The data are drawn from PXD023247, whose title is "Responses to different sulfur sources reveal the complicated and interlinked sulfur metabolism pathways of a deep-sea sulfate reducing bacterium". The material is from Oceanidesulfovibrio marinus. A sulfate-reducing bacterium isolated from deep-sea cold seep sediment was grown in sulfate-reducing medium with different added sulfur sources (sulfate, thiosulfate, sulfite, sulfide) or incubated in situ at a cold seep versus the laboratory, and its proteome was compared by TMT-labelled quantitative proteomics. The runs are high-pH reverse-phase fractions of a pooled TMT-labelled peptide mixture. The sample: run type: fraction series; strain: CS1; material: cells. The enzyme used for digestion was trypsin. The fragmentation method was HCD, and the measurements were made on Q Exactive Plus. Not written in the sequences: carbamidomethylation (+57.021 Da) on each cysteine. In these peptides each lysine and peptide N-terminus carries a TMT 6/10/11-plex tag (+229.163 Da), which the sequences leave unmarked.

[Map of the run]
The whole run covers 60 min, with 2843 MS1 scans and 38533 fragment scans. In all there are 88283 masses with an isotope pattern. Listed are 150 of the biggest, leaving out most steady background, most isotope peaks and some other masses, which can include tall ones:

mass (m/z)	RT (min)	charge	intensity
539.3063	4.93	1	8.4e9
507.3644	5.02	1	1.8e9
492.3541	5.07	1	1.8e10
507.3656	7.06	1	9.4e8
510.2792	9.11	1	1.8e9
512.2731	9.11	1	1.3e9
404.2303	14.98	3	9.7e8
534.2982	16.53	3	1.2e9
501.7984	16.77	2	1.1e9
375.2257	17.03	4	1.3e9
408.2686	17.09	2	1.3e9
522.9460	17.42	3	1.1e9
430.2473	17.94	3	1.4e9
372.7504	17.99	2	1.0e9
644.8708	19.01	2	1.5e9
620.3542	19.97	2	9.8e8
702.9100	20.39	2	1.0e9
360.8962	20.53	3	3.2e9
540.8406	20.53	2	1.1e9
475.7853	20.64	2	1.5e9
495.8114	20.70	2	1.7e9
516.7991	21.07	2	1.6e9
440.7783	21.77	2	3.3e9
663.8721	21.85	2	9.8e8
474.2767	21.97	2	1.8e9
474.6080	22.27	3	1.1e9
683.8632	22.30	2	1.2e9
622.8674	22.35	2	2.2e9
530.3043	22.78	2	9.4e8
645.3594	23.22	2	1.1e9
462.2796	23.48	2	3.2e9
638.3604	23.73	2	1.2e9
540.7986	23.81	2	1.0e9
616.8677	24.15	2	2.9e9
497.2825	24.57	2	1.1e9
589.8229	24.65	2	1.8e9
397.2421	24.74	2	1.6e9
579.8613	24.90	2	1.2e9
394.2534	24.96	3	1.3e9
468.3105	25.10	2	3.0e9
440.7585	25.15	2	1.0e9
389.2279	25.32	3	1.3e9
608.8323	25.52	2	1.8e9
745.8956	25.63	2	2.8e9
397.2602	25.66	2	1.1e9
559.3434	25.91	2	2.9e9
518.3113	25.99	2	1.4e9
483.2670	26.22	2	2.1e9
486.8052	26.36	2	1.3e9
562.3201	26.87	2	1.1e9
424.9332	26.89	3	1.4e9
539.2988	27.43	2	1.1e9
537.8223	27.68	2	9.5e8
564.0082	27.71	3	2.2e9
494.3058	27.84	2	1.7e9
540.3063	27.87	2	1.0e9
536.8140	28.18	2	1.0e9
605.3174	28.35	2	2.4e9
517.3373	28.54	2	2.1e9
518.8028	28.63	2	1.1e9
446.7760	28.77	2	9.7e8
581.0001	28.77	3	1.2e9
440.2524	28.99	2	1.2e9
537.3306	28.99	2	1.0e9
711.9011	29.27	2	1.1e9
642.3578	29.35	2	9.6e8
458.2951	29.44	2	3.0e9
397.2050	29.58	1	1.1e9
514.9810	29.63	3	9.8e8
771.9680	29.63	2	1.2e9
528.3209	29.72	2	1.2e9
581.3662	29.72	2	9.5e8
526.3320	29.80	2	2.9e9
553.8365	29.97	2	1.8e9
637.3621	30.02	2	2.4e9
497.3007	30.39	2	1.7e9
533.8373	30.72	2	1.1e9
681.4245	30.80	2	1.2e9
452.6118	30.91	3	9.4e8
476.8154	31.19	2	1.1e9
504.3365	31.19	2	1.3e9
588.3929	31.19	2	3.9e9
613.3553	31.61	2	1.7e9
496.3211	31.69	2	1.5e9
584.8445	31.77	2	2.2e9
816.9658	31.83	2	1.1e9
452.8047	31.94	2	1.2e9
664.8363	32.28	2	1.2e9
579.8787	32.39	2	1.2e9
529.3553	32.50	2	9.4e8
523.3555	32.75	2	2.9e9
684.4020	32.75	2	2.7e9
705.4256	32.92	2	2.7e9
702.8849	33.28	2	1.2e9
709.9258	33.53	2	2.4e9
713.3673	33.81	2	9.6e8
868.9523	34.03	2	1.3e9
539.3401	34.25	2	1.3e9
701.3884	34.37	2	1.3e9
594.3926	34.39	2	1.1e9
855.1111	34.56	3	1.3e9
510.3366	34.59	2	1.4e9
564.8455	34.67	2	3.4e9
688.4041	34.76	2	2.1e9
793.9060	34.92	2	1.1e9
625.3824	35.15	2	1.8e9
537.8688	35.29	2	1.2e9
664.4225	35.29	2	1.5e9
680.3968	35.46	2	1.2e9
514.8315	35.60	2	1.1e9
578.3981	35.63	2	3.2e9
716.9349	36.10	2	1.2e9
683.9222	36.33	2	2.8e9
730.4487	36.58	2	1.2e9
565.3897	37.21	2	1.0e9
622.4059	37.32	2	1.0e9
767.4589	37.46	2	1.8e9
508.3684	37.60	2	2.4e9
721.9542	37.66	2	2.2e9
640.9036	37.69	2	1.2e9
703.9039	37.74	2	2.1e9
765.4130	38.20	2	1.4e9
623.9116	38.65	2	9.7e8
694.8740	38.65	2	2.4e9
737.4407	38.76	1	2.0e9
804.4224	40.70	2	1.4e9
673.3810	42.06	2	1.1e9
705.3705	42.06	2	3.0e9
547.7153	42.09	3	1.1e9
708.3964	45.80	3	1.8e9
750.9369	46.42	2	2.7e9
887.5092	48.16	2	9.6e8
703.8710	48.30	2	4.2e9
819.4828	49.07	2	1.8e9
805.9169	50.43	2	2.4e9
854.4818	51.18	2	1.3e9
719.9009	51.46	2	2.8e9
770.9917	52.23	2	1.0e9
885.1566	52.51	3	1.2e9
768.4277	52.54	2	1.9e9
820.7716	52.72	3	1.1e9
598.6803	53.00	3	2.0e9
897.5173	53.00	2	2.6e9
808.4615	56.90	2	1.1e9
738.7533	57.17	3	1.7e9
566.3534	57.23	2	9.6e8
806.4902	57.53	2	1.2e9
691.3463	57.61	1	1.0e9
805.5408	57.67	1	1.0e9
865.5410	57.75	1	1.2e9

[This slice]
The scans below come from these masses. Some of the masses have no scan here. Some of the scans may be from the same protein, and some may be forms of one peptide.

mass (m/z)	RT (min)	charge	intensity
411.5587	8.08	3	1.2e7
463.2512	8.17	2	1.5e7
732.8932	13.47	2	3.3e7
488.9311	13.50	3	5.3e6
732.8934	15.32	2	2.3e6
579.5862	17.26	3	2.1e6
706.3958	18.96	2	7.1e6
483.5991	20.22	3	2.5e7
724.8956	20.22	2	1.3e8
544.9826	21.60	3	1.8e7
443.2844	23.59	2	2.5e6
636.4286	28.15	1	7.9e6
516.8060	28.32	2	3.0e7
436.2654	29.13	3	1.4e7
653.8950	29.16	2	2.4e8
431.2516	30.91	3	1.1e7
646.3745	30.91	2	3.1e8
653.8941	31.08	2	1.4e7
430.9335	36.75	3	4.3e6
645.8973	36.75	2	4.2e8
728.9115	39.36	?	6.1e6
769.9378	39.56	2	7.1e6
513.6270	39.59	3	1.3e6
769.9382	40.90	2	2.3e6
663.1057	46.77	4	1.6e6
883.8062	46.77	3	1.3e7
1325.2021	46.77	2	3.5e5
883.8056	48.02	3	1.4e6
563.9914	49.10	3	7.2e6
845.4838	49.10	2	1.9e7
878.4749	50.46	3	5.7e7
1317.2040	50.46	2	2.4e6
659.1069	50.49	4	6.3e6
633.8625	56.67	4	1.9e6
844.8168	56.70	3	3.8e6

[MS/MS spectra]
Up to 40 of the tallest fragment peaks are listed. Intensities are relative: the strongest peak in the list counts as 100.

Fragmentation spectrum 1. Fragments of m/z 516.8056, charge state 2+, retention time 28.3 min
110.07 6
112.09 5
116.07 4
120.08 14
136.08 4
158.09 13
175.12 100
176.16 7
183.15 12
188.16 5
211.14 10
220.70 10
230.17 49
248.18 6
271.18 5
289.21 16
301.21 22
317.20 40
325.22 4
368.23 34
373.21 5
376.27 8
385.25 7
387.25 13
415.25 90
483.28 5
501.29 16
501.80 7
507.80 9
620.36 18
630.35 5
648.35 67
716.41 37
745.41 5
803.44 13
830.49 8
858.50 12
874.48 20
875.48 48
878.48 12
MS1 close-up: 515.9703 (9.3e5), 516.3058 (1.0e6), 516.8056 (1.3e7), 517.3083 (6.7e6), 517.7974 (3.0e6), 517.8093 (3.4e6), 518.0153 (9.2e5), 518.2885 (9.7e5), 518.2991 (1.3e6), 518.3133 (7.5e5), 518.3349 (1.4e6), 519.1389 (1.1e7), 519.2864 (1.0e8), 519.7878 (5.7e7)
Matched peaks:
y1	175.12
y3	385.25
y6	716.41
b1	317.20
b3	501.29
b4	648.35
b5	745.41
b6	858.50
y1-NH3	158.09
y2-NH3	271.18
y3-NH3	368.23
b3-H2O	483.28
b4-H2O	630.35
a1	289.21
a4	620.36
a6	830.49
precursor-H2O²⁺	507.80
PI-CO internal	183.15
PI internal	211.14
imm. R-NH3	112.09
imm. F	120.08
cleaved tag	230.17
Candidate: SPSFPIR
Reliability: medium

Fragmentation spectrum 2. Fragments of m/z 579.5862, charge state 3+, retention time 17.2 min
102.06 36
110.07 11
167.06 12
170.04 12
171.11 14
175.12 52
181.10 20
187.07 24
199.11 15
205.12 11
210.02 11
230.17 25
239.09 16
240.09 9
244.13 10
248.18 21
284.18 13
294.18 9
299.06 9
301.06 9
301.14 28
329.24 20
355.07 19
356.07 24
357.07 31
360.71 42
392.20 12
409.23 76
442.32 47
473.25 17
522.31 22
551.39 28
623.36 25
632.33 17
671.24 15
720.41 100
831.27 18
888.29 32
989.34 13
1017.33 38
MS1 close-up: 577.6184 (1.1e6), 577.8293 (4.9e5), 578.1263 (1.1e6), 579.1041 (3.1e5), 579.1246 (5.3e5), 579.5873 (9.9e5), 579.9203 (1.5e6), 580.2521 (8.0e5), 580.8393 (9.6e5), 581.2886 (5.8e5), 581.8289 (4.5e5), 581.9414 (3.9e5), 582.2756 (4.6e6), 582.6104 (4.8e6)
Matched peaks: no assignments
Candidate: unidentified

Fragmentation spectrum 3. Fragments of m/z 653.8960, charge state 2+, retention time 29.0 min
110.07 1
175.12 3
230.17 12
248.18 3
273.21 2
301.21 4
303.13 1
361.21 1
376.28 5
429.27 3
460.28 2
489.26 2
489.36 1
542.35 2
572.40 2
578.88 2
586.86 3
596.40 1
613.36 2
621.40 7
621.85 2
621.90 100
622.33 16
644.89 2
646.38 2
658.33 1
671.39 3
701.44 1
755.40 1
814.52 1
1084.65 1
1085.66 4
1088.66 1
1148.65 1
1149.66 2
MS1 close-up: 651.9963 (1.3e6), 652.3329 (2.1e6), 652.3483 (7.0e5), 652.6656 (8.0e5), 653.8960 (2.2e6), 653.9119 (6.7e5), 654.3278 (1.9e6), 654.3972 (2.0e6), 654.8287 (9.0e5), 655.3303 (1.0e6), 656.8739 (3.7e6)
Matched peaks:
y1	376.28
y2	489.36
b1	301.21
b2	429.27
b3	542.35
b4	671.39
y3-CH4SO	572.40
y4-CH4SO	701.44
y5-CH4SO	814.52
a1	273.21
precursor-CH4SO²⁺	621.90
precursor-H2O²⁺	644.89
cleaved tag	230.17
Candidate: AQLEM(+15.99)LK
Reliability: fairly high

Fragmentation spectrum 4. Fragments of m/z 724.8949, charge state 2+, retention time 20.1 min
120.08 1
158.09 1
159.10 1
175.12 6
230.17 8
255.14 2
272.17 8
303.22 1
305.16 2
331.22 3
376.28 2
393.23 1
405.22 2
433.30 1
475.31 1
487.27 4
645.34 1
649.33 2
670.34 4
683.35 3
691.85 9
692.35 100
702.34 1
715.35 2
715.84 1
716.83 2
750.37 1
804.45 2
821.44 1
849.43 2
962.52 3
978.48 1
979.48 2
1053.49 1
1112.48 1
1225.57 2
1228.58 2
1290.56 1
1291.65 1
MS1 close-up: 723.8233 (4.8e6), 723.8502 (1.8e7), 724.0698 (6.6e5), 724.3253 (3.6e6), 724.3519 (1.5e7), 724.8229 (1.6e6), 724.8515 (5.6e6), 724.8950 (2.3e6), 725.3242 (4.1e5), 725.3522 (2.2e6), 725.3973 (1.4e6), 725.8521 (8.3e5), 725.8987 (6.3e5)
Matched peaks:
y1	376.28
y5	804.45
y7	962.52
b3	487.27
b5	645.34
cleaved tag	230.17
Candidate: AADGTPAMEK
Reliability: fairly high

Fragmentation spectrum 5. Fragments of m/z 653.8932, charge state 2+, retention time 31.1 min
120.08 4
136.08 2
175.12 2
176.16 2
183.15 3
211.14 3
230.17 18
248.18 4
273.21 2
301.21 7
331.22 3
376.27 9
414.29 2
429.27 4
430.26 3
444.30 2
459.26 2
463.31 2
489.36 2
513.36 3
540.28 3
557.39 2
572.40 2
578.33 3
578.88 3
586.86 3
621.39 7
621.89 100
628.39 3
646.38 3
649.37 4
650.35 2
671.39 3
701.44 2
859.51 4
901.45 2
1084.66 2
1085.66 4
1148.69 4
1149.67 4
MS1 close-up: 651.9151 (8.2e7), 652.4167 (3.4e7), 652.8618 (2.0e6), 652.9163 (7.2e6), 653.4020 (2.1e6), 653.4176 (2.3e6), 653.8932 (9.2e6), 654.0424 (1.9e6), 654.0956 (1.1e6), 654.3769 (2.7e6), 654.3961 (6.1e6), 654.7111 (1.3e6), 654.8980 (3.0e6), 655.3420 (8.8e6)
Same precursor as scan 3, but 2 min later. The peaks in common include scan 3's b1, b2, b4, y1 and y2.
Matched peaks:
y1	376.27
y2	489.36
b1	301.21
b2	429.27
b4	671.39
y3-CH4SO	572.40
y4-CH4SO	701.44
a1	273.21
precursor-CH4SO²⁺	621.89
cleaved tag	230.17
Candidate: AQLEM(+15.99)LK
Reliability: fairly high

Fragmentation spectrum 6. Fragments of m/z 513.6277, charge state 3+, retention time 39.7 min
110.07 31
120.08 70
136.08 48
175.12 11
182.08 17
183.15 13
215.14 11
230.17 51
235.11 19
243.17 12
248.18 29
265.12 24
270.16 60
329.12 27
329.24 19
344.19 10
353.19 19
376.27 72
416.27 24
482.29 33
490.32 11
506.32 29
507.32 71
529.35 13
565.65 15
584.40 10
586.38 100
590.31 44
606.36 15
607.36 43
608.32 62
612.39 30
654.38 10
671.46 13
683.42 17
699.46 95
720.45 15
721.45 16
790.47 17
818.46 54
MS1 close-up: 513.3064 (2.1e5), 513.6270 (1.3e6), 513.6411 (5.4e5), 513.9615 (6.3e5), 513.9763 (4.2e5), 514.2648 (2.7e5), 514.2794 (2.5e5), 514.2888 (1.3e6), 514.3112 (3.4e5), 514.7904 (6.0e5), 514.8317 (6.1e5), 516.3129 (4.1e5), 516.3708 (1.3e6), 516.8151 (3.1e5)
Matched peaks:
y1	376.27
y2	507.32
y3	654.38
b1	329.24
b2	416.27
b4	612.39
b5	683.42
a4	584.40
imm. F	120.08
cleaved tag	230.17
Candidate: VSPVASN(+0.98)FMK
Reliability: fairly high

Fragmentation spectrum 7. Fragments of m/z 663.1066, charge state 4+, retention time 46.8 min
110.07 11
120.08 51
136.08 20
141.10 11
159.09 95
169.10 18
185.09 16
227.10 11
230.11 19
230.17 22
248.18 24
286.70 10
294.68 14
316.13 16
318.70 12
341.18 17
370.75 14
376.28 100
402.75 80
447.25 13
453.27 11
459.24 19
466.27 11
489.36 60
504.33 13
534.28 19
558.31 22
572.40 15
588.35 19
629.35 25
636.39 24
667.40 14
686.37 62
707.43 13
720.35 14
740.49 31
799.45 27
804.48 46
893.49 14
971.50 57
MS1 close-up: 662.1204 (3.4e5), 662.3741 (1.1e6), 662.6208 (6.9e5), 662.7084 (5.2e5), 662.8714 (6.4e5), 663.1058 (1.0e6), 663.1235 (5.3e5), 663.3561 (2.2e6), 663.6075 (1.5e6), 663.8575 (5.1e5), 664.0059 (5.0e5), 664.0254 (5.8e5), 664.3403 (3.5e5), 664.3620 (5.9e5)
Matched peaks:
y1	376.28
y2	489.36
y3	636.39
y3²⁺	318.70
y4	707.43
y5	804.48
y5²⁺	402.75
y6²⁺	453.27
b2	459.24
b3	558.31
b4	629.35
b5	686.37
b6	799.45
b8	971.50
y3-CH4SO	572.40
y3-CH4SO²⁺	286.70
y5-CH4SO	740.49
y5-CH4SO²⁺	370.75
PA-CO internal	141.10
PA internal	169.10
TQ internal	230.11
PAM(+15.99) internal	316.13
imm. W	159.09
cleaved tag	230.17
Candidate: NDVAGLGDWTQTGVTTPAM(+15.99)LK
Reliability: high

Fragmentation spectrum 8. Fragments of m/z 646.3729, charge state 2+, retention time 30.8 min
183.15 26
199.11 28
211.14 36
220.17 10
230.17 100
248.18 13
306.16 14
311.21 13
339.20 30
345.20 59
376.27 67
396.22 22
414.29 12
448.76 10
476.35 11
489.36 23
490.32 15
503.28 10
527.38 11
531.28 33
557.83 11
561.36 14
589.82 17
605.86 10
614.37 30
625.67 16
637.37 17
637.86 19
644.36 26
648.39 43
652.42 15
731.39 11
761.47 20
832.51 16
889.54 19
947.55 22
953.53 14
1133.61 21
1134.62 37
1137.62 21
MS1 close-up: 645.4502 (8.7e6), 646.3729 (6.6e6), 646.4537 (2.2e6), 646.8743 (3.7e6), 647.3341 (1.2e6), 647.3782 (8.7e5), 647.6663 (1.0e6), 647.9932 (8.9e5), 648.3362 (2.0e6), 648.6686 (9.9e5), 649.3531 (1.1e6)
Matched peaks:
y1	376.27
y2	490.32
y3	561.36
y4	648.39
y5	761.47
y6	947.55
b1	345.20
b2	531.28
b3	644.36
b4	731.39
a2	503.28
precursor-H2O²⁺	637.37
precursor-NH3²⁺	637.86
cleaved tag	230.17
Candidate: DWISANK
Reliability: high

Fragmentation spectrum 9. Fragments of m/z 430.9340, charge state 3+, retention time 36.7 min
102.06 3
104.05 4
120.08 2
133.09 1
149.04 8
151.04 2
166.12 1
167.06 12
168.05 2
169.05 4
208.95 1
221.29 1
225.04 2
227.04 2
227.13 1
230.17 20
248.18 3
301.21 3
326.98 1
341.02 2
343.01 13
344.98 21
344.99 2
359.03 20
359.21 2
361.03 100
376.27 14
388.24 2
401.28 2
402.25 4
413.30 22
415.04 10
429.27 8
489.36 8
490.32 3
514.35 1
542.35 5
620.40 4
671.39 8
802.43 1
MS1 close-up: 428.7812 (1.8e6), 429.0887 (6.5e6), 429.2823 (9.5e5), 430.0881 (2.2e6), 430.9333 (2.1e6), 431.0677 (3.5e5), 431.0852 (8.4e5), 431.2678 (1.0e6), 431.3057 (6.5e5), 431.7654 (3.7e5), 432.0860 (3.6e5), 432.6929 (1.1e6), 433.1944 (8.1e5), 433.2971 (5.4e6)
Relative to scan 5, this peptide measures about 15.99 Da lighter. Shared peaks include that scan's b1, b2, b4, y1 and y2.
Matched peaks:
y1	376.27
y2	489.36
y3	620.40
b1	301.21
b2	429.27
b3	542.35
b4	671.39
b5	802.43
a3	514.35
imm. E	102.06
imm. M	104.05
cleaved tag	230.17
Candidate: AQLEMLK
Reliability: high

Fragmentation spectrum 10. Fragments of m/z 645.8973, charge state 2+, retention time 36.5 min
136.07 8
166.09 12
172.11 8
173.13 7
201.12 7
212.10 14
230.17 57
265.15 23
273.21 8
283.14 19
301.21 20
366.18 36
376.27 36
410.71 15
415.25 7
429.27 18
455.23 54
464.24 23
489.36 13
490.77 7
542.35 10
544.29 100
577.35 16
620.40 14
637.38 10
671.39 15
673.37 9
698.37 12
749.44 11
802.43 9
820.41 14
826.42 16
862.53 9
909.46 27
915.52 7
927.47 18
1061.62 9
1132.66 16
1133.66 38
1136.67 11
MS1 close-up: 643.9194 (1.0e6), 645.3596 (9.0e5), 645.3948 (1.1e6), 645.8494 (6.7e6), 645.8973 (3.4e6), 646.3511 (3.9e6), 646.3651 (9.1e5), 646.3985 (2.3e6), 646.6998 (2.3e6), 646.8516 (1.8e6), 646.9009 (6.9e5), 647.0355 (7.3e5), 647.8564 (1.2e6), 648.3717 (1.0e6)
The same neutral mass as scan 9, at another charge and at about the same time. The peaks in common include that scan's b1, b2, b3, b4, b5, y1, y2 and y3.
Matched peaks:
y1	376.27
y2	489.36
y3	620.40
y4	749.44
y5	862.53
b1	301.21
b2	429.27
b3	542.35
b4	671.39
b5	802.43
b6	915.52
a1	273.21
precursor-NH3²⁺	637.38
cleaved tag	230.17
Candidate: AQLEMLK
Reliability: high

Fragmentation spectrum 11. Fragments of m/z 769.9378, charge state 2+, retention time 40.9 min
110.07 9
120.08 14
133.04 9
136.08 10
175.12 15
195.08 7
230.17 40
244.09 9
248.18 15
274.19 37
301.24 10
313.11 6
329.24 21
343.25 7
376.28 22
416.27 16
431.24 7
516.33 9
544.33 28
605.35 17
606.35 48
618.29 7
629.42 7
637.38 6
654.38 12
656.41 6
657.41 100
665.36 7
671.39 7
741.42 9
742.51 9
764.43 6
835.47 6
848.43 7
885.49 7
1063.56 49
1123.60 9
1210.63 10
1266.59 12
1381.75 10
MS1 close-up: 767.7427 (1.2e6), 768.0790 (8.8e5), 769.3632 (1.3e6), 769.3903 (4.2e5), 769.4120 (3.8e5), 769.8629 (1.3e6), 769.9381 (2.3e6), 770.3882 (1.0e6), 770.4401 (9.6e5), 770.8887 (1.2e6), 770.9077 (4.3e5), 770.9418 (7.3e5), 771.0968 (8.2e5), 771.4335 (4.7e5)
Same neutral mass as scan 6, at another charge. The peaks in common include scan 6's b1, b2, y1 and y3.
Matched peaks:
y1	376.28
y3	654.38
y8	1123.60
y9	1210.63
b1	329.24
b2	416.27
b7	885.49
a1	301.24
imm. F	120.08
cleaved tag	230.17
Candidate: VSPVASN(+0.98)FMK
Reliability: low

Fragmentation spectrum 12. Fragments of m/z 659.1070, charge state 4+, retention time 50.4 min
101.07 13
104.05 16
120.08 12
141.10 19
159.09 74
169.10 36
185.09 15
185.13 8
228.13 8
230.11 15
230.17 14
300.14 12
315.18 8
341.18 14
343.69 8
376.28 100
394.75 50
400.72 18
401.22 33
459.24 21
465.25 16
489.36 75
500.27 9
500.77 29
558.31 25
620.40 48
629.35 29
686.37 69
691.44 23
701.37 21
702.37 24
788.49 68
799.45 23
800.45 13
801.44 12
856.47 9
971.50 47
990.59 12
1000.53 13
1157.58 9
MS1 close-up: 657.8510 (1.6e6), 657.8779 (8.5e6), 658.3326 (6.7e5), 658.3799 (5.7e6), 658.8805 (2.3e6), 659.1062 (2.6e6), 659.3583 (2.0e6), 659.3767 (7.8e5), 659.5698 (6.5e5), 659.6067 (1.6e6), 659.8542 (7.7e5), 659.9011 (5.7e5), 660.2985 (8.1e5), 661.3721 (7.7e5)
Compared with scan 7, this peptide measures about 16.00 Da lighter. The peaks in common include that scan's b2, b3, b4, b5, b6, b8, y1 and y2. Moved by the same mass, divided by the ion's charge: that scan's y3 to 620.40, y4 to 691.44, y5 to 788.49, y5²⁺ to 394.75.
Matched peaks:
y1	376.28
y2	489.36
y3	620.40
y4	691.44
y5	788.49
y5²⁺	394.75
y7	990.59
b2	459.24
b3	558.31
b4	629.35
b5	686.37
b6	799.45
b7	856.47
b8	971.50
b9	1157.58
PA-CO internal	141.10
PA internal	169.10
VAG internal	228.13
TQ internal	230.11
PAM internal	300.14
imm. Q	101.07
imm. M	104.05
imm. W	159.09
cleaved tag	230.17
Candidate: NDVAGLGDWTQTGVTTPAMLK
Reliability: high

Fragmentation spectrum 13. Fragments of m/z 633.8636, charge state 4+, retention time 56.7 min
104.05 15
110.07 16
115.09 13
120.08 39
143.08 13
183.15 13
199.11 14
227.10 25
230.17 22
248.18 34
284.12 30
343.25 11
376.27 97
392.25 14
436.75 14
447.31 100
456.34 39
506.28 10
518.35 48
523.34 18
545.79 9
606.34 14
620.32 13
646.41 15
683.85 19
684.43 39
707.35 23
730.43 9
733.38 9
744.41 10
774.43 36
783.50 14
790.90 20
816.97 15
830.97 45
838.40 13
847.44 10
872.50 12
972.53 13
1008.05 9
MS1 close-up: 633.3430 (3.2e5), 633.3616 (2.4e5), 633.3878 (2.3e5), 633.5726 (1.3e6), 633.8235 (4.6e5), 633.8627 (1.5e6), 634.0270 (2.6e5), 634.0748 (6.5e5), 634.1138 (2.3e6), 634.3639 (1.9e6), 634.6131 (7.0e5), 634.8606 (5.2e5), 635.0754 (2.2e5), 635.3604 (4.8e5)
Matched peaks:
y1	376.27
y2	447.31
y3	518.35
y5	646.41
y7	872.50
y7²⁺	436.75
b1	343.25
b2	456.34
b4	684.43
b5	783.50
b13²⁺	774.43
b14²⁺	830.97
b17²⁺	972.53
b18²⁺	1008.05
AA-CO internal	115.09
AA internal	143.08
PE-CO internal	199.11
PE internal	227.10
PEG internal	284.12
imm. M	104.05
imm. H	110.07
cleaved tag	230.17
Candidate: LIPMVADALEAHGLPEGAAAK
Reliability: high

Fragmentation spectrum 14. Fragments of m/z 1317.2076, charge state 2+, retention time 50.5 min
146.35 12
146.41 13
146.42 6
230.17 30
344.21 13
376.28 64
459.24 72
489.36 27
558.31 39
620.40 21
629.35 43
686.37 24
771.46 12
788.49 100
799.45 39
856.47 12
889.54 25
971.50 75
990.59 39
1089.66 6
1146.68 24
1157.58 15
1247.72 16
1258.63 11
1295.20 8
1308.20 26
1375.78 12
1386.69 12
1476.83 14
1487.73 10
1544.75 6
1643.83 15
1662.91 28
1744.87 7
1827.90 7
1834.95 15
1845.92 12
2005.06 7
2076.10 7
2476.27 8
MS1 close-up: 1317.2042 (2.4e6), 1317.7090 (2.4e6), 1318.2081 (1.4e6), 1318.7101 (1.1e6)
Same neutral mass as scan 12, at another charge and at about the same time. The peaks in common include that scan's b7, b8, b9, y1, y2, y3, y5 and y7.
Matched peaks:
y1	376.28
y2	489.36
y3	620.40
y5	788.49
y6	889.54
y7	990.59
y8	1089.66
y9	1146.68
y10	1247.72
y11	1375.78
y12	1476.83
y13	1662.91
y15	1834.95
y17	2005.06
y18	2076.10
b1	344.21
b2	459.24
b3	558.31
b4	629.35
b5	686.37
b6	799.45
b7	856.47
b8	971.50
b9	1157.58
b10	1258.63
b11	1386.69
b12	1487.73
b13	1544.75
b14	1643.83
b15	1744.87
b16	1845.92
b16-H2O	1827.90
a6	771.46
precursor-H2O²⁺	1308.20
cleaved tag	230.17
Candidate: NDVAGLGDWTQTGVTTPAMLK
Reliability: high

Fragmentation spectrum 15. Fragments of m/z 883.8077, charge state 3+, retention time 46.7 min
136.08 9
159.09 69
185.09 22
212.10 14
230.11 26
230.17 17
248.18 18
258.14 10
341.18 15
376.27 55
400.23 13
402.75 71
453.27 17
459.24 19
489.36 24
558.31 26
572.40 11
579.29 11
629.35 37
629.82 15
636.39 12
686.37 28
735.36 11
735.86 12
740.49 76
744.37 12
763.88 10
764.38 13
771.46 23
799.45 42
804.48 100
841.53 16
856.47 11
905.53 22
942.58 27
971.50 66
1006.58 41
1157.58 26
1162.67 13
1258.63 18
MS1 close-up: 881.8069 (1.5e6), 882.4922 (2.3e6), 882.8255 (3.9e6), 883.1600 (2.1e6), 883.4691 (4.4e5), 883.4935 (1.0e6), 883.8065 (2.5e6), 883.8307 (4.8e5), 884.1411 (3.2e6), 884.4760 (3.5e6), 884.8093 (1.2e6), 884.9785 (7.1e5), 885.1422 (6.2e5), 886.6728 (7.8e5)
The same neutral mass as scan 7, at another charge and at about the same time. Recurring here: that scan's b6, b8, y1, y2, y3, y5, y5²⁺ and y6²⁺.
Matched peaks:
y1	376.27
y2	489.36
y3	636.39
y5	804.48
y5²⁺	402.75
y6	905.53
y6²⁺	453.27
y7	1006.58
y9	1162.67
b2	459.24
b3	558.31
b4	629.35
b5	686.37
b6	799.45
b7	856.47
b8	971.50
b9	1157.58
b10	1258.63
y3-CH4SO	572.40
y5-CH4SO	740.49
y6-CH4SO	841.53
y7-CH4SO	942.58
TQ-H2O internal	212.10
TQ internal	230.11
TGV internal	258.14
imm. W	159.09
cleaved tag	230.17
Candidate: NDVAGLGDWTQTGVTTPAM(+15.99)LK
Reliability: high

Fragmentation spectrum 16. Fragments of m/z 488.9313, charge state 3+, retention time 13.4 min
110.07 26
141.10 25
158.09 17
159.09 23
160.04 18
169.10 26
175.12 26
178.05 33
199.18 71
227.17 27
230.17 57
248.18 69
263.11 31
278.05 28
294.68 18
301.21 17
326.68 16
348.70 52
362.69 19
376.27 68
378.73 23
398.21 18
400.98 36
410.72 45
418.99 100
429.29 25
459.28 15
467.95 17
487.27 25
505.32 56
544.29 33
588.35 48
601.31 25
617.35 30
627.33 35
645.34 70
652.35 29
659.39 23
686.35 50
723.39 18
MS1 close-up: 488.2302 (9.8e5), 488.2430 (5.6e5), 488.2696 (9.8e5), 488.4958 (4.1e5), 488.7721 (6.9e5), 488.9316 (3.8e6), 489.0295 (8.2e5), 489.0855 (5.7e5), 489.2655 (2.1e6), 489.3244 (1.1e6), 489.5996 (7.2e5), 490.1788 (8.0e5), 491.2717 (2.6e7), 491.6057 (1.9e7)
Against scan 4, this peptide measures about 16.00 Da heavier. The peaks in common include that scan's b3, b5 and y1.
Matched peaks:
y1	376.27
y2	505.32
y3	652.35
y3²⁺	326.68
y4	723.39
y5²⁺	410.72
b1	301.21
b3	487.27
b4	544.29
b5	645.34
y3-CH4SO	588.35
y3-CH4SO²⁺	294.68
y4-CH4SO	659.39
y5-CH4SO²⁺	378.73
b5-H2O	627.33
a3	459.28
a5	617.35
cleaved tag	230.17
Candidate: AADGTPAM(+15.99)EK
Reliability: high

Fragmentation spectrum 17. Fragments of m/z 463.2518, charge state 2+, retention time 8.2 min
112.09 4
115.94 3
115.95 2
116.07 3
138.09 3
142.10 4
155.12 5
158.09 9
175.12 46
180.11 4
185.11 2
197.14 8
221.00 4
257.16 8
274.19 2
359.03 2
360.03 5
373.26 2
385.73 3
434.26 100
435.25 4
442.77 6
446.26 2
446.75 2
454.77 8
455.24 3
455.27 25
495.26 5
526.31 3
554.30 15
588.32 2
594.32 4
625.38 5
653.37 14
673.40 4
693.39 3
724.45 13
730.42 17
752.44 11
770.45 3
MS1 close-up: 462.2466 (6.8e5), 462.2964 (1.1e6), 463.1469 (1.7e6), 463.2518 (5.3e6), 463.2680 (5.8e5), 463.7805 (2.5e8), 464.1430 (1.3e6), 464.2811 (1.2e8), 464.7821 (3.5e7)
Matched peaks: no assignments
Candidate: no reliable match

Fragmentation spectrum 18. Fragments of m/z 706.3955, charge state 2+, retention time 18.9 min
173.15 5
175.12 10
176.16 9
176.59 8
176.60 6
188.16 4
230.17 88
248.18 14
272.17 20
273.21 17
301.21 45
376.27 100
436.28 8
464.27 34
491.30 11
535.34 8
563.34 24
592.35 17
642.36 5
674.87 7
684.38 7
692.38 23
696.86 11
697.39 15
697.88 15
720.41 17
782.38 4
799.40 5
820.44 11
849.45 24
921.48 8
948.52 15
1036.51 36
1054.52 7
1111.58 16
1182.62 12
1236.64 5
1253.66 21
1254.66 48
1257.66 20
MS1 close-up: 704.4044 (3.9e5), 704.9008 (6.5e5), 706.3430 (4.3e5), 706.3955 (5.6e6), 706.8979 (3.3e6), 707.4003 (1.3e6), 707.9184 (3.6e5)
Matched peaks:
y1	376.27
y2	491.30
y3	592.35
y4	720.41
y5	849.45
y6	948.52
y7	1111.58
b1	301.21
b2	464.27
b3	563.34
b4	692.38
b5	820.44
b6	921.48
b7	1036.51
a1	273.21
a2	436.28
a3	535.34
precursor-H2O²⁺	697.39
precursor-NH3²⁺	697.88
cleaved tag	230.17
Candidate: AYVEQTDK
Reliability: high

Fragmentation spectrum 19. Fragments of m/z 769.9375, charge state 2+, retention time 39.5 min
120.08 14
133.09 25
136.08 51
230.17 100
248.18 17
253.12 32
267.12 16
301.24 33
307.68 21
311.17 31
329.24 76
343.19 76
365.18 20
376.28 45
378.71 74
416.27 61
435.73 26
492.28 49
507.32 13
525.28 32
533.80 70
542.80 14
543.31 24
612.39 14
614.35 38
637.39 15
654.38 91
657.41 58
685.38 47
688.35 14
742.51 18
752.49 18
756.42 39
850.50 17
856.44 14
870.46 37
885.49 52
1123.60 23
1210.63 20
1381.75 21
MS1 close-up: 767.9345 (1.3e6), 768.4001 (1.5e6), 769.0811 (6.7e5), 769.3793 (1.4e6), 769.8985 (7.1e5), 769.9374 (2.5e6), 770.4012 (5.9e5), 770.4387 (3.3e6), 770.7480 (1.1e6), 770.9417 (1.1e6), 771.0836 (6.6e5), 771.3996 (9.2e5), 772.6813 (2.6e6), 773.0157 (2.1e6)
Same neutral mass as scan 6, in a different charge state and at about the same time. The peaks in common include scan 6's b1, b2, b4, y1, y2 and y3.
Matched peaks:
y1	376.28
y2	507.32
y3	654.38
y5	856.44
y8	1123.60
y9	1210.63
b1	329.24
b2	416.27
b4	612.39
b7	885.49
a1	301.24
imm. F	120.08
cleaved tag	230.17
Candidate: VSPVASN(+0.98)FMK
Reliability: high

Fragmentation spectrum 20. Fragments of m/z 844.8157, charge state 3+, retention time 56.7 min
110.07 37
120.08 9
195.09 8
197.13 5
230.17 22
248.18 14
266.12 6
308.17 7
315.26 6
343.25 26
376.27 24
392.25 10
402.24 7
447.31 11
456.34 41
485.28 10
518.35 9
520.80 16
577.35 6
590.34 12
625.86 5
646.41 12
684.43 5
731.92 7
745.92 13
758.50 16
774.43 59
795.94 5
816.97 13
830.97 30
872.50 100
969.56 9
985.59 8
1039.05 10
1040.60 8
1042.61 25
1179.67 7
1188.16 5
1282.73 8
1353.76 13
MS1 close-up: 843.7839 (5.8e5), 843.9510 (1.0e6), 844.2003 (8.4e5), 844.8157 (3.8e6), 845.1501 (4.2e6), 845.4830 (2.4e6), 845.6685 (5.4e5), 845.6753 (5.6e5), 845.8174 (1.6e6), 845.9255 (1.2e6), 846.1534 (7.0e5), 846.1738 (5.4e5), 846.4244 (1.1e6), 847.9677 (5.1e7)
Same neutral mass as scan 13, in a different charge state and at about the same time. The peaks in common include scan 13's b4, b13²⁺, b14²⁺, y1, y2, y3, y5 and y7.
Matched peaks:
y1	376.27
y2	447.31
y3	518.35
y5	646.41
y7	872.50
y8	985.59
y9	1042.61
y10	1179.67
y10²⁺	590.34
y11²⁺	625.86
y19²⁺	1039.05
b1	343.25
b2	456.34
b4	684.43
b7	969.56
b8	1040.60
b10	1282.73
b11	1353.76
b12²⁺	745.92
b13²⁺	774.43
b14²⁺	830.97
a1	315.26
HG internal	195.09
AHG internal	266.12
HGL internal	308.17
imm. H	110.07
cleaved tag	230.17
Candidate: LIPMVADALEAHGLPEGAAAK
Reliability: high

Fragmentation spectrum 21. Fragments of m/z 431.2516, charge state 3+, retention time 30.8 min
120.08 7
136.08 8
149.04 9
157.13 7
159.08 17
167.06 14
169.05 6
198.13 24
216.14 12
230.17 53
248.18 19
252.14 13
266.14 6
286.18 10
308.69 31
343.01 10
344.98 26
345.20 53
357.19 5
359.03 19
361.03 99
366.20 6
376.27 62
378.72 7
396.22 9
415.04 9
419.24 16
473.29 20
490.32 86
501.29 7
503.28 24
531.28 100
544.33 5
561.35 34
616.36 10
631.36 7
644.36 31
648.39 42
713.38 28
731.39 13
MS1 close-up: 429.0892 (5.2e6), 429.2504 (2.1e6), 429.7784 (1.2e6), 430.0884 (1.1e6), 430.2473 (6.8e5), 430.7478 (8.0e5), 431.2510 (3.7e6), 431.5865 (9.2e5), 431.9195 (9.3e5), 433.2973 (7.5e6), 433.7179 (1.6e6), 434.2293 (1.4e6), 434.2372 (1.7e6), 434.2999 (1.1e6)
Same neutral mass as scan 8, at another charge and at about the same time. Recurring here: scan 8's b1, b2, b3, b4, y1, y2, y3 and y4.
Matched peaks:
y1	376.27
y2	490.32
y3	561.35
y4	648.39
b1	345.20
b2	531.28
b3	644.36
b4	731.39
y2-NH3	473.29
y3-NH3	544.33
y4-NH3	631.36
b4-H2O	713.38
a2	503.28
a3	616.36
SA internal	159.08
cleaved tag	230.17
Candidate: DWISANK
Reliability: high

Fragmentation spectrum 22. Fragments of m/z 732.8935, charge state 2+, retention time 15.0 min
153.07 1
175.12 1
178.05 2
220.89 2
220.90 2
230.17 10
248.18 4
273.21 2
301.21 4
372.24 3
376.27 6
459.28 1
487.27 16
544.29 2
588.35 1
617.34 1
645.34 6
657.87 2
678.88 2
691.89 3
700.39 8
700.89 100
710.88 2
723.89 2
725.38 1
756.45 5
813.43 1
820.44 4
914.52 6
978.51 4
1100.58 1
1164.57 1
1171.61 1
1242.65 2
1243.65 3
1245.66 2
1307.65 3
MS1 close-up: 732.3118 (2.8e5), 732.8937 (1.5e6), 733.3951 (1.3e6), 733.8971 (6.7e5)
Same neutral mass as scan 16, in a different charge state, but 2 min later. Shared peaks include that scan's b1, b3, b4, b5 and y1.
Matched peaks:
y1	376.27
y5	820.44
y7	978.51
y9	1164.57
b1	301.21
b2	372.24
b3	487.27
b4	544.29
b5	645.34
b7	813.43
y3-CH4SO	588.35
y5-CH4SO	756.45
y7-CH4SO	914.52
y9-CH4SO	1100.58
a1	273.21
a3	459.28
a5	617.34
precursor-CH4SO²⁺	700.89
precursor-H2O²⁺	723.89
cleaved tag	230.17
Candidate: AADGTPAM(+15.99)EK
Reliability: high

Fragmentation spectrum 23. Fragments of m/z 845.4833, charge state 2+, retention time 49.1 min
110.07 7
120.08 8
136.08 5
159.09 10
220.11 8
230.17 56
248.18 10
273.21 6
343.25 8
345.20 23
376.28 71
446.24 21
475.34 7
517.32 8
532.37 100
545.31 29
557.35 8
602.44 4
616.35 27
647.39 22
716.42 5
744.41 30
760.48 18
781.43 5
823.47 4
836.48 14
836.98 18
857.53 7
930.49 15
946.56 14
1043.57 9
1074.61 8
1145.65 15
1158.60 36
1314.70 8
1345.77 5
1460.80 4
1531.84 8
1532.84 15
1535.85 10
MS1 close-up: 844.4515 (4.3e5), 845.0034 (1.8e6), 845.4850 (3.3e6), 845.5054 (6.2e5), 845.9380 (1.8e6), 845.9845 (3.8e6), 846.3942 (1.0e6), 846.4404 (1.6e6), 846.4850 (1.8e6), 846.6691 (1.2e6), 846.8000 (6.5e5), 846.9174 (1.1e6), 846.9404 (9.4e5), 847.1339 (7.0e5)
Matched peaks:
y1	376.28
y2	475.34
y3	532.37
y4	647.39
y5	760.48
y6	946.56
y7	1074.61
y8	1145.65
y10	1345.77
b1	345.20
b2	446.24
b3	545.31
b4	616.35
b5	744.41
b6	930.49
b7	1043.57
b8	1158.60
b10	1314.70
a3	517.32
a5	716.42
precursor-H2O²⁺	836.48
precursor-NH3²⁺	836.98
imm. W	159.09
cleaved tag	230.17
Candidate: DTVAQWLDGVK
Reliability: high

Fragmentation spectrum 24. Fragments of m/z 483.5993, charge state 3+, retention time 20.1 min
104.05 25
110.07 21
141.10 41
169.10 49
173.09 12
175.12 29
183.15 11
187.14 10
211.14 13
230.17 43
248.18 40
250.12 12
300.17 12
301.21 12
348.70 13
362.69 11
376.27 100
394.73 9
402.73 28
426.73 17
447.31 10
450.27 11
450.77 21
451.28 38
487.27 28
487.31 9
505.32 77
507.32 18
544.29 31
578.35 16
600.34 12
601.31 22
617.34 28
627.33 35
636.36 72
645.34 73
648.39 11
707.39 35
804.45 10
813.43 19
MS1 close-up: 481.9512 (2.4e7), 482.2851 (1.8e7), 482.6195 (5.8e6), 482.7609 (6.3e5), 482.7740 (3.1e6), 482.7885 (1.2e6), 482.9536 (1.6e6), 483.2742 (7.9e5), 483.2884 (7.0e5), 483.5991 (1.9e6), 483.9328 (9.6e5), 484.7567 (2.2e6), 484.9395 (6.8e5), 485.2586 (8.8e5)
Same neutral mass as scan 4, in a different charge state and at about the same time. Recurring here: scan 4's b3, b5, y1 and y5.
Matched peaks:
y1	376.27
y2	505.32
y3	636.36
y4	707.39
y5	804.45
y5²⁺	402.73
b1	301.21
b3	487.27
b4	544.29
b5	645.34
b7	813.43
y2-H2O	487.31
b5-H2O	627.33
a5	617.34
PA-CO internal	141.10
PA internal	169.10
imm. M	104.05
cleaved tag	230.17
Candidate: AADGTPAMEK
Reliability: high

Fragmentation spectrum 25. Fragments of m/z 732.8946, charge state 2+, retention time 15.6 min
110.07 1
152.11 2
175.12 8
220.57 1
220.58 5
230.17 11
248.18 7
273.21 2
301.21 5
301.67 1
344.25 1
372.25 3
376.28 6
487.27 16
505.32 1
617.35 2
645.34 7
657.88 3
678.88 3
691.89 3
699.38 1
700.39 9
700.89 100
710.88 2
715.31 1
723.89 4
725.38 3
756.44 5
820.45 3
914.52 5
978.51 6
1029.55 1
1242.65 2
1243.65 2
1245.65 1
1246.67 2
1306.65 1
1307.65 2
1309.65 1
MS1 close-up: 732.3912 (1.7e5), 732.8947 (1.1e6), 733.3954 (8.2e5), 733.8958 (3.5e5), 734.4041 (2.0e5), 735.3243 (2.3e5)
Same precursor as scan 22. Shared peaks include that scan's b1, b2, b3, b5, y1, y5 and y7.
Matched peaks:
y1	376.28
y2	505.32
y5	820.45
y7	978.51
b1	301.21
b2	372.25
b3	487.27
b5	645.34
y5-CH4SO	756.44
y7-CH4SO	914.52
y8-CH4SO	1029.55
a1	273.21
a2	344.25
a5	617.35
precursor-CH4SO²⁺	700.89
precursor-H2O²⁺	723.89
cleaved tag	230.17
Candidate: AADGTPAM(+15.99)EK
Reliability: high

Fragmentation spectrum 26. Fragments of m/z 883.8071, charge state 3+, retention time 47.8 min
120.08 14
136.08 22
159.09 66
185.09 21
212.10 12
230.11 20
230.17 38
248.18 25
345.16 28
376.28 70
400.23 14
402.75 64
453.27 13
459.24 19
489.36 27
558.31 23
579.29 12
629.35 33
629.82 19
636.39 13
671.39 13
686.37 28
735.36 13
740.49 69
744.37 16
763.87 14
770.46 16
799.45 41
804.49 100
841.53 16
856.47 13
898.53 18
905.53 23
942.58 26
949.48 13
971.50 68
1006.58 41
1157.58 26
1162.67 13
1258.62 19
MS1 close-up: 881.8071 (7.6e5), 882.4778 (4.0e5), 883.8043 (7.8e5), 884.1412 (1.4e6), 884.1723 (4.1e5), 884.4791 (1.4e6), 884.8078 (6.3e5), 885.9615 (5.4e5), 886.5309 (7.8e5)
The same precursor as scan 15. Recurring here: scan 15's y2, y3, y5, y5²⁺, y6, y6²⁺, y7 and y9.
Matched peaks:
y1	376.28
y2	489.36
y3	636.39
y5	804.49
y5²⁺	402.75
y6	905.53
y6²⁺	453.27
y7	1006.58
y9	1162.67
b2	459.24
b3	558.31
b4	629.35
b5	686.37
b6	799.45
b7	856.47
b8	971.50
b9	1157.58
b10	1258.62
y5-CH4SO	740.49
y6-CH4SO	841.53
y7-CH4SO	942.58
TQ-H2O internal	212.10
TQ internal	230.11
imm. W	159.09
cleaved tag	230.17
Candidate: NDVAGLGDWTQTGVTTPAM(+15.99)LK
Reliability: high

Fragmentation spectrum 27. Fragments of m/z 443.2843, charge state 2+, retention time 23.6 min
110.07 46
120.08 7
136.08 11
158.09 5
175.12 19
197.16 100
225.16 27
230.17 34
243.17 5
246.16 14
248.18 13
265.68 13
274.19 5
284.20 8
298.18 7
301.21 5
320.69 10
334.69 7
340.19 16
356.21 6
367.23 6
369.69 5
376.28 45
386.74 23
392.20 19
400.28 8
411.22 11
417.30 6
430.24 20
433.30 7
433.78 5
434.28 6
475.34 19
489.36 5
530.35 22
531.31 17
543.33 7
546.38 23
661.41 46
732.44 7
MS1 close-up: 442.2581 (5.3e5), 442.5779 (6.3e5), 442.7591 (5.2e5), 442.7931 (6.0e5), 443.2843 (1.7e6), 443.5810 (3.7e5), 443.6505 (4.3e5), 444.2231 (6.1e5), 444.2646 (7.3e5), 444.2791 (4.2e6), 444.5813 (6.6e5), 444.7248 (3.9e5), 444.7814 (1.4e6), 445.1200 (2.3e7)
Matched peaks: no assignments
Candidate: unidentified

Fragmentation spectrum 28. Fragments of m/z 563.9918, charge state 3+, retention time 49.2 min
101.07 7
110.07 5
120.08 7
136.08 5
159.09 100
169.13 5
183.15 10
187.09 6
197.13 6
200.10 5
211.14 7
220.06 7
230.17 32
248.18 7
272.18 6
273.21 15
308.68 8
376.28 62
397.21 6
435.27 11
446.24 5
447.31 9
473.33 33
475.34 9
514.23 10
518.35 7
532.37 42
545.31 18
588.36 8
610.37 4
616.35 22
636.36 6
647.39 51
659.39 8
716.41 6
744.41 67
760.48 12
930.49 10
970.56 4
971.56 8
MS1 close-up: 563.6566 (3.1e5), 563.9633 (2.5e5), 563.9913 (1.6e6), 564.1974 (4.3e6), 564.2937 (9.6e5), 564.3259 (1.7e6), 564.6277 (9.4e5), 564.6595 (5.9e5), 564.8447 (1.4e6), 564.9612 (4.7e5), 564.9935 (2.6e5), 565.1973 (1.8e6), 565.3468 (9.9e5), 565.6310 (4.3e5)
The same neutral mass as scan 23, at another charge and at about the same time. Shared peaks include scan 23's b4, b5, b6, y1, y2, y3, y4 and y5.
Matched peaks:
y1	376.28
y2	475.34
y3	532.37
y4	647.39
y5	760.48
b2	446.24
b3	545.31
b4	616.35
b5	744.41
b6	930.49
a4	588.36
a5	716.41
AQ internal	200.10
imm. Q	101.07
imm. W	159.09
cleaved tag	230.17
Candidate: DTVAQWLDGVK
Reliability: high

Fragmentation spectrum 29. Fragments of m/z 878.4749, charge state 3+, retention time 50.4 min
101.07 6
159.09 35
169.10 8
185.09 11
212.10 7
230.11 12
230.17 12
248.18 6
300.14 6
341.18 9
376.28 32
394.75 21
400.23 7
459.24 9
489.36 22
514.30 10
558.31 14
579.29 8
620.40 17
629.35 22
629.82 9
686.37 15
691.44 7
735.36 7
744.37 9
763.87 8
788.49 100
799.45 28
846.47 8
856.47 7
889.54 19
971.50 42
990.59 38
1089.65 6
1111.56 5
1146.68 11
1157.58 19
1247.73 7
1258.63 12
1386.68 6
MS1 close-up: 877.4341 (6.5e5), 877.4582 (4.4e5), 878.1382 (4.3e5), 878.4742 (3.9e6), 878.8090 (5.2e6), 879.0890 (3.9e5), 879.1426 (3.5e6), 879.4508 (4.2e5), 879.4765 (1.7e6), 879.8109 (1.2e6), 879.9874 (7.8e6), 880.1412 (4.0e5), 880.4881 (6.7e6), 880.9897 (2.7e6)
The same neutral mass as scan 14, at another charge and at about the same time. Shared peaks include scan 14's y2, y3, y5, y6, y7, y8, y9 and y10.
Matched peaks:
y1	376.28
y2	489.36
y3	620.40
y4	691.44
y5	788.49
y5²⁺	394.75
y6	889.54
y7	990.59
y8	1089.65
y9	1146.68
y10	1247.73
b2	459.24
b3	558.31
b4	629.35
b5	686.37
b6	799.45
b7	856.47
b8	971.50
b9	1157.58
b10	1258.63
b11	1386.68
PA internal	169.10
TQ-H2O internal	212.10
TQ internal	230.11
PAM internal	300.14
imm. Q	101.07
imm. W	159.09
cleaved tag	230.17
Candidate: NDVAGLGDWTQTGVTTPAMLK
Reliability: high

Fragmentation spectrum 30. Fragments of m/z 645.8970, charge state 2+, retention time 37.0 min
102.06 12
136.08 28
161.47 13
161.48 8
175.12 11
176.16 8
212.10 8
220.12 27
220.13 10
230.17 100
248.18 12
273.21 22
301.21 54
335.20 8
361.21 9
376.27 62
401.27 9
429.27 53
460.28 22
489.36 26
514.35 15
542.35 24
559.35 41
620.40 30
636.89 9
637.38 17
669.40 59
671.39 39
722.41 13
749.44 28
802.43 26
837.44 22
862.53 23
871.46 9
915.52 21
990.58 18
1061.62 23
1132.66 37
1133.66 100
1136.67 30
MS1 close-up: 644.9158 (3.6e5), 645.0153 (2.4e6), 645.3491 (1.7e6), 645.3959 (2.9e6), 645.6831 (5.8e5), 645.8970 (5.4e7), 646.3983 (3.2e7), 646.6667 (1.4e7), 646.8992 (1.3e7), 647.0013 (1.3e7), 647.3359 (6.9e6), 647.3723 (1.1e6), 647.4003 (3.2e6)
The same precursor as scan 10. Recurring here: scan 10's b4, b5, b6, y1, y2, y3, y4 and y5.
Matched peaks:
y1	376.27
y2	489.36
y3	620.40
y4	749.44
y5	862.53
y6	990.58
b1	301.21
b2	429.27
b3	542.35
b4	671.39
b5	802.43
b6	915.52
a1	273.21
a2	401.27
a3	514.35
precursor-H2O²⁺	636.89
precursor-NH3²⁺	637.38
imm. E	102.06
cleaved tag	230.17
Candidate: AQLEMLK
Reliability: high
Probable co-eluting peptide: MVVYDTESDPNVALR, charge 3, m/z 646.67; its peaks: y1 175.12, b2 460.28, b3 559.35, y6 669.40, b4 722.41, b5 837.44, y8 871.46

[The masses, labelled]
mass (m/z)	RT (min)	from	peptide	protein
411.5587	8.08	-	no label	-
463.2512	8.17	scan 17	no label	-
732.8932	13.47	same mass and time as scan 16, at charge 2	AADGTPAM(+15.99)EK	Glycine/betaine ABC transporter substrate-binding protein (A0ABX6NI35)
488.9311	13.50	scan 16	AADGTPAM(+15.99)EK	Glycine/betaine ABC transporter substrate-binding protein (A0ABX6NI35)
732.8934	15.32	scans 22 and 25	AADGTPAM(+15.99)EK	Glycine/betaine ABC transporter substrate-binding protein (A0ABX6NI35)
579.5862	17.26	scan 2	no label	-
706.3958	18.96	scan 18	AYVEQTDK	Spermidine synthase (A0ABX6NGE9)
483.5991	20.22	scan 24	AADGTPAMEK	Glycine/betaine ABC transporter substrate-binding protein (A0ABX6NI35)
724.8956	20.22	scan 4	AADGTPAMEK	Glycine/betaine ABC transporter substrate-binding protein (A0ABX6NI35)
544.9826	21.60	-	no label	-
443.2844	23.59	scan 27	no label	-
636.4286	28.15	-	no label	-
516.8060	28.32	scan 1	SPSFPIR (uncertain)	Spermidine synthase (A0ABX6NGE9), if the peptide is right
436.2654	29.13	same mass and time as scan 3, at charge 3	AQLEM(+15.99)LK	atpH
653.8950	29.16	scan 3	AQLEM(+15.99)LK	atpH
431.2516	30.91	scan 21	DWISANK	Glycine/betaine ABC transporter substrate-binding protein (A0ABX6NI35)
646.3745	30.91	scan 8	DWISANK	Glycine/betaine ABC transporter substrate-binding protein (A0ABX6NI35)
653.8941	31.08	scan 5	AQLEM(+15.99)LK	atpH
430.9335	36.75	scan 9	AQLEMLK	atpH
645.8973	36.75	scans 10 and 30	AQLEMLK	atpH
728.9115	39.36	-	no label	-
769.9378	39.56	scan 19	VSPVASN(+0.98)FMK	atpH
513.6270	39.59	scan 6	VSPVASN(+0.98)FMK	atpH
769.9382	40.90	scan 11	VSPVASN(+0.98)FMK (uncertain)	atpH, if the peptide is right
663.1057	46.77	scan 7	NDVAGLGDWTQTGVTTPAM(+15.99)LK	Glycine/betaine ABC transporter substrate-binding protein (A0ABX6NI35)
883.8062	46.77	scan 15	NDVAGLGDWTQTGVTTPAM(+15.99)LK	Glycine/betaine ABC transporter substrate-binding protein (A0ABX6NI35)
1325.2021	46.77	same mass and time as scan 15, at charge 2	NDVAGLGDWTQTGVTTPAM(+15.99)LK	Glycine/betaine ABC transporter substrate-binding protein (A0ABX6NI35)
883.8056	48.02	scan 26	NDVAGLGDWTQTGVTTPAM(+15.99)LK	Glycine/betaine ABC transporter substrate-binding protein (A0ABX6NI35)
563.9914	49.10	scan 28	DTVAQWLDGVK	Glycine/betaine ABC transporter substrate-binding protein (A0ABX6NI35)
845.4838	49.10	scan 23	DTVAQWLDGVK	Glycine/betaine ABC transporter substrate-binding protein (A0ABX6NI35)
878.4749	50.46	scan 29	NDVAGLGDWTQTGVTTPAMLK	Glycine/betaine ABC transporter substrate-binding protein (A0ABX6NI35)
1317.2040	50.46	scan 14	NDVAGLGDWTQTGVTTPAMLK	Glycine/betaine ABC transporter substrate-binding protein (A0ABX6NI35)
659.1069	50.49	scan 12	NDVAGLGDWTQTGVTTPAMLK	Glycine/betaine ABC transporter substrate-binding protein (A0ABX6NI35)
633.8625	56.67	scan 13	LIPMVADALEAHGLPEGAAAK	Spermidine synthase (A0ABX6NGE9)
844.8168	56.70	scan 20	LIPMVADALEAHGLPEGAAAK	Spermidine synthase (A0ABX6NGE9)

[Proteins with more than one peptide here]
- Scans 3, 5, 6, 9, 10, 19 and 30: 2 peptides of ATP synthase subunit delta (atpH, A0ABX6NIG0). These scans cover residues 73-82 and 170-176 of its 183 residues. Scan 11 may belong here too.
- Scans 4, 7, 8, 12, 14, 15, 16, 21, 22, 23, 24, 25, 26, 28 and 29: 4 peptides of Glycine/betaine ABC transporter substrate-binding protein (E8L03_12620, A0ABX6NI35). These scans cover residues 159-179 and 274-301 of its 306 residues.
- Scans 13, 18 and 20: 2 peptides of Spermidine synthase (E8L03_12515, A0ABX6NGE9). These scans cover residues 383-390 and 449-469 of its 833 residues. Scan 1 may belong here too.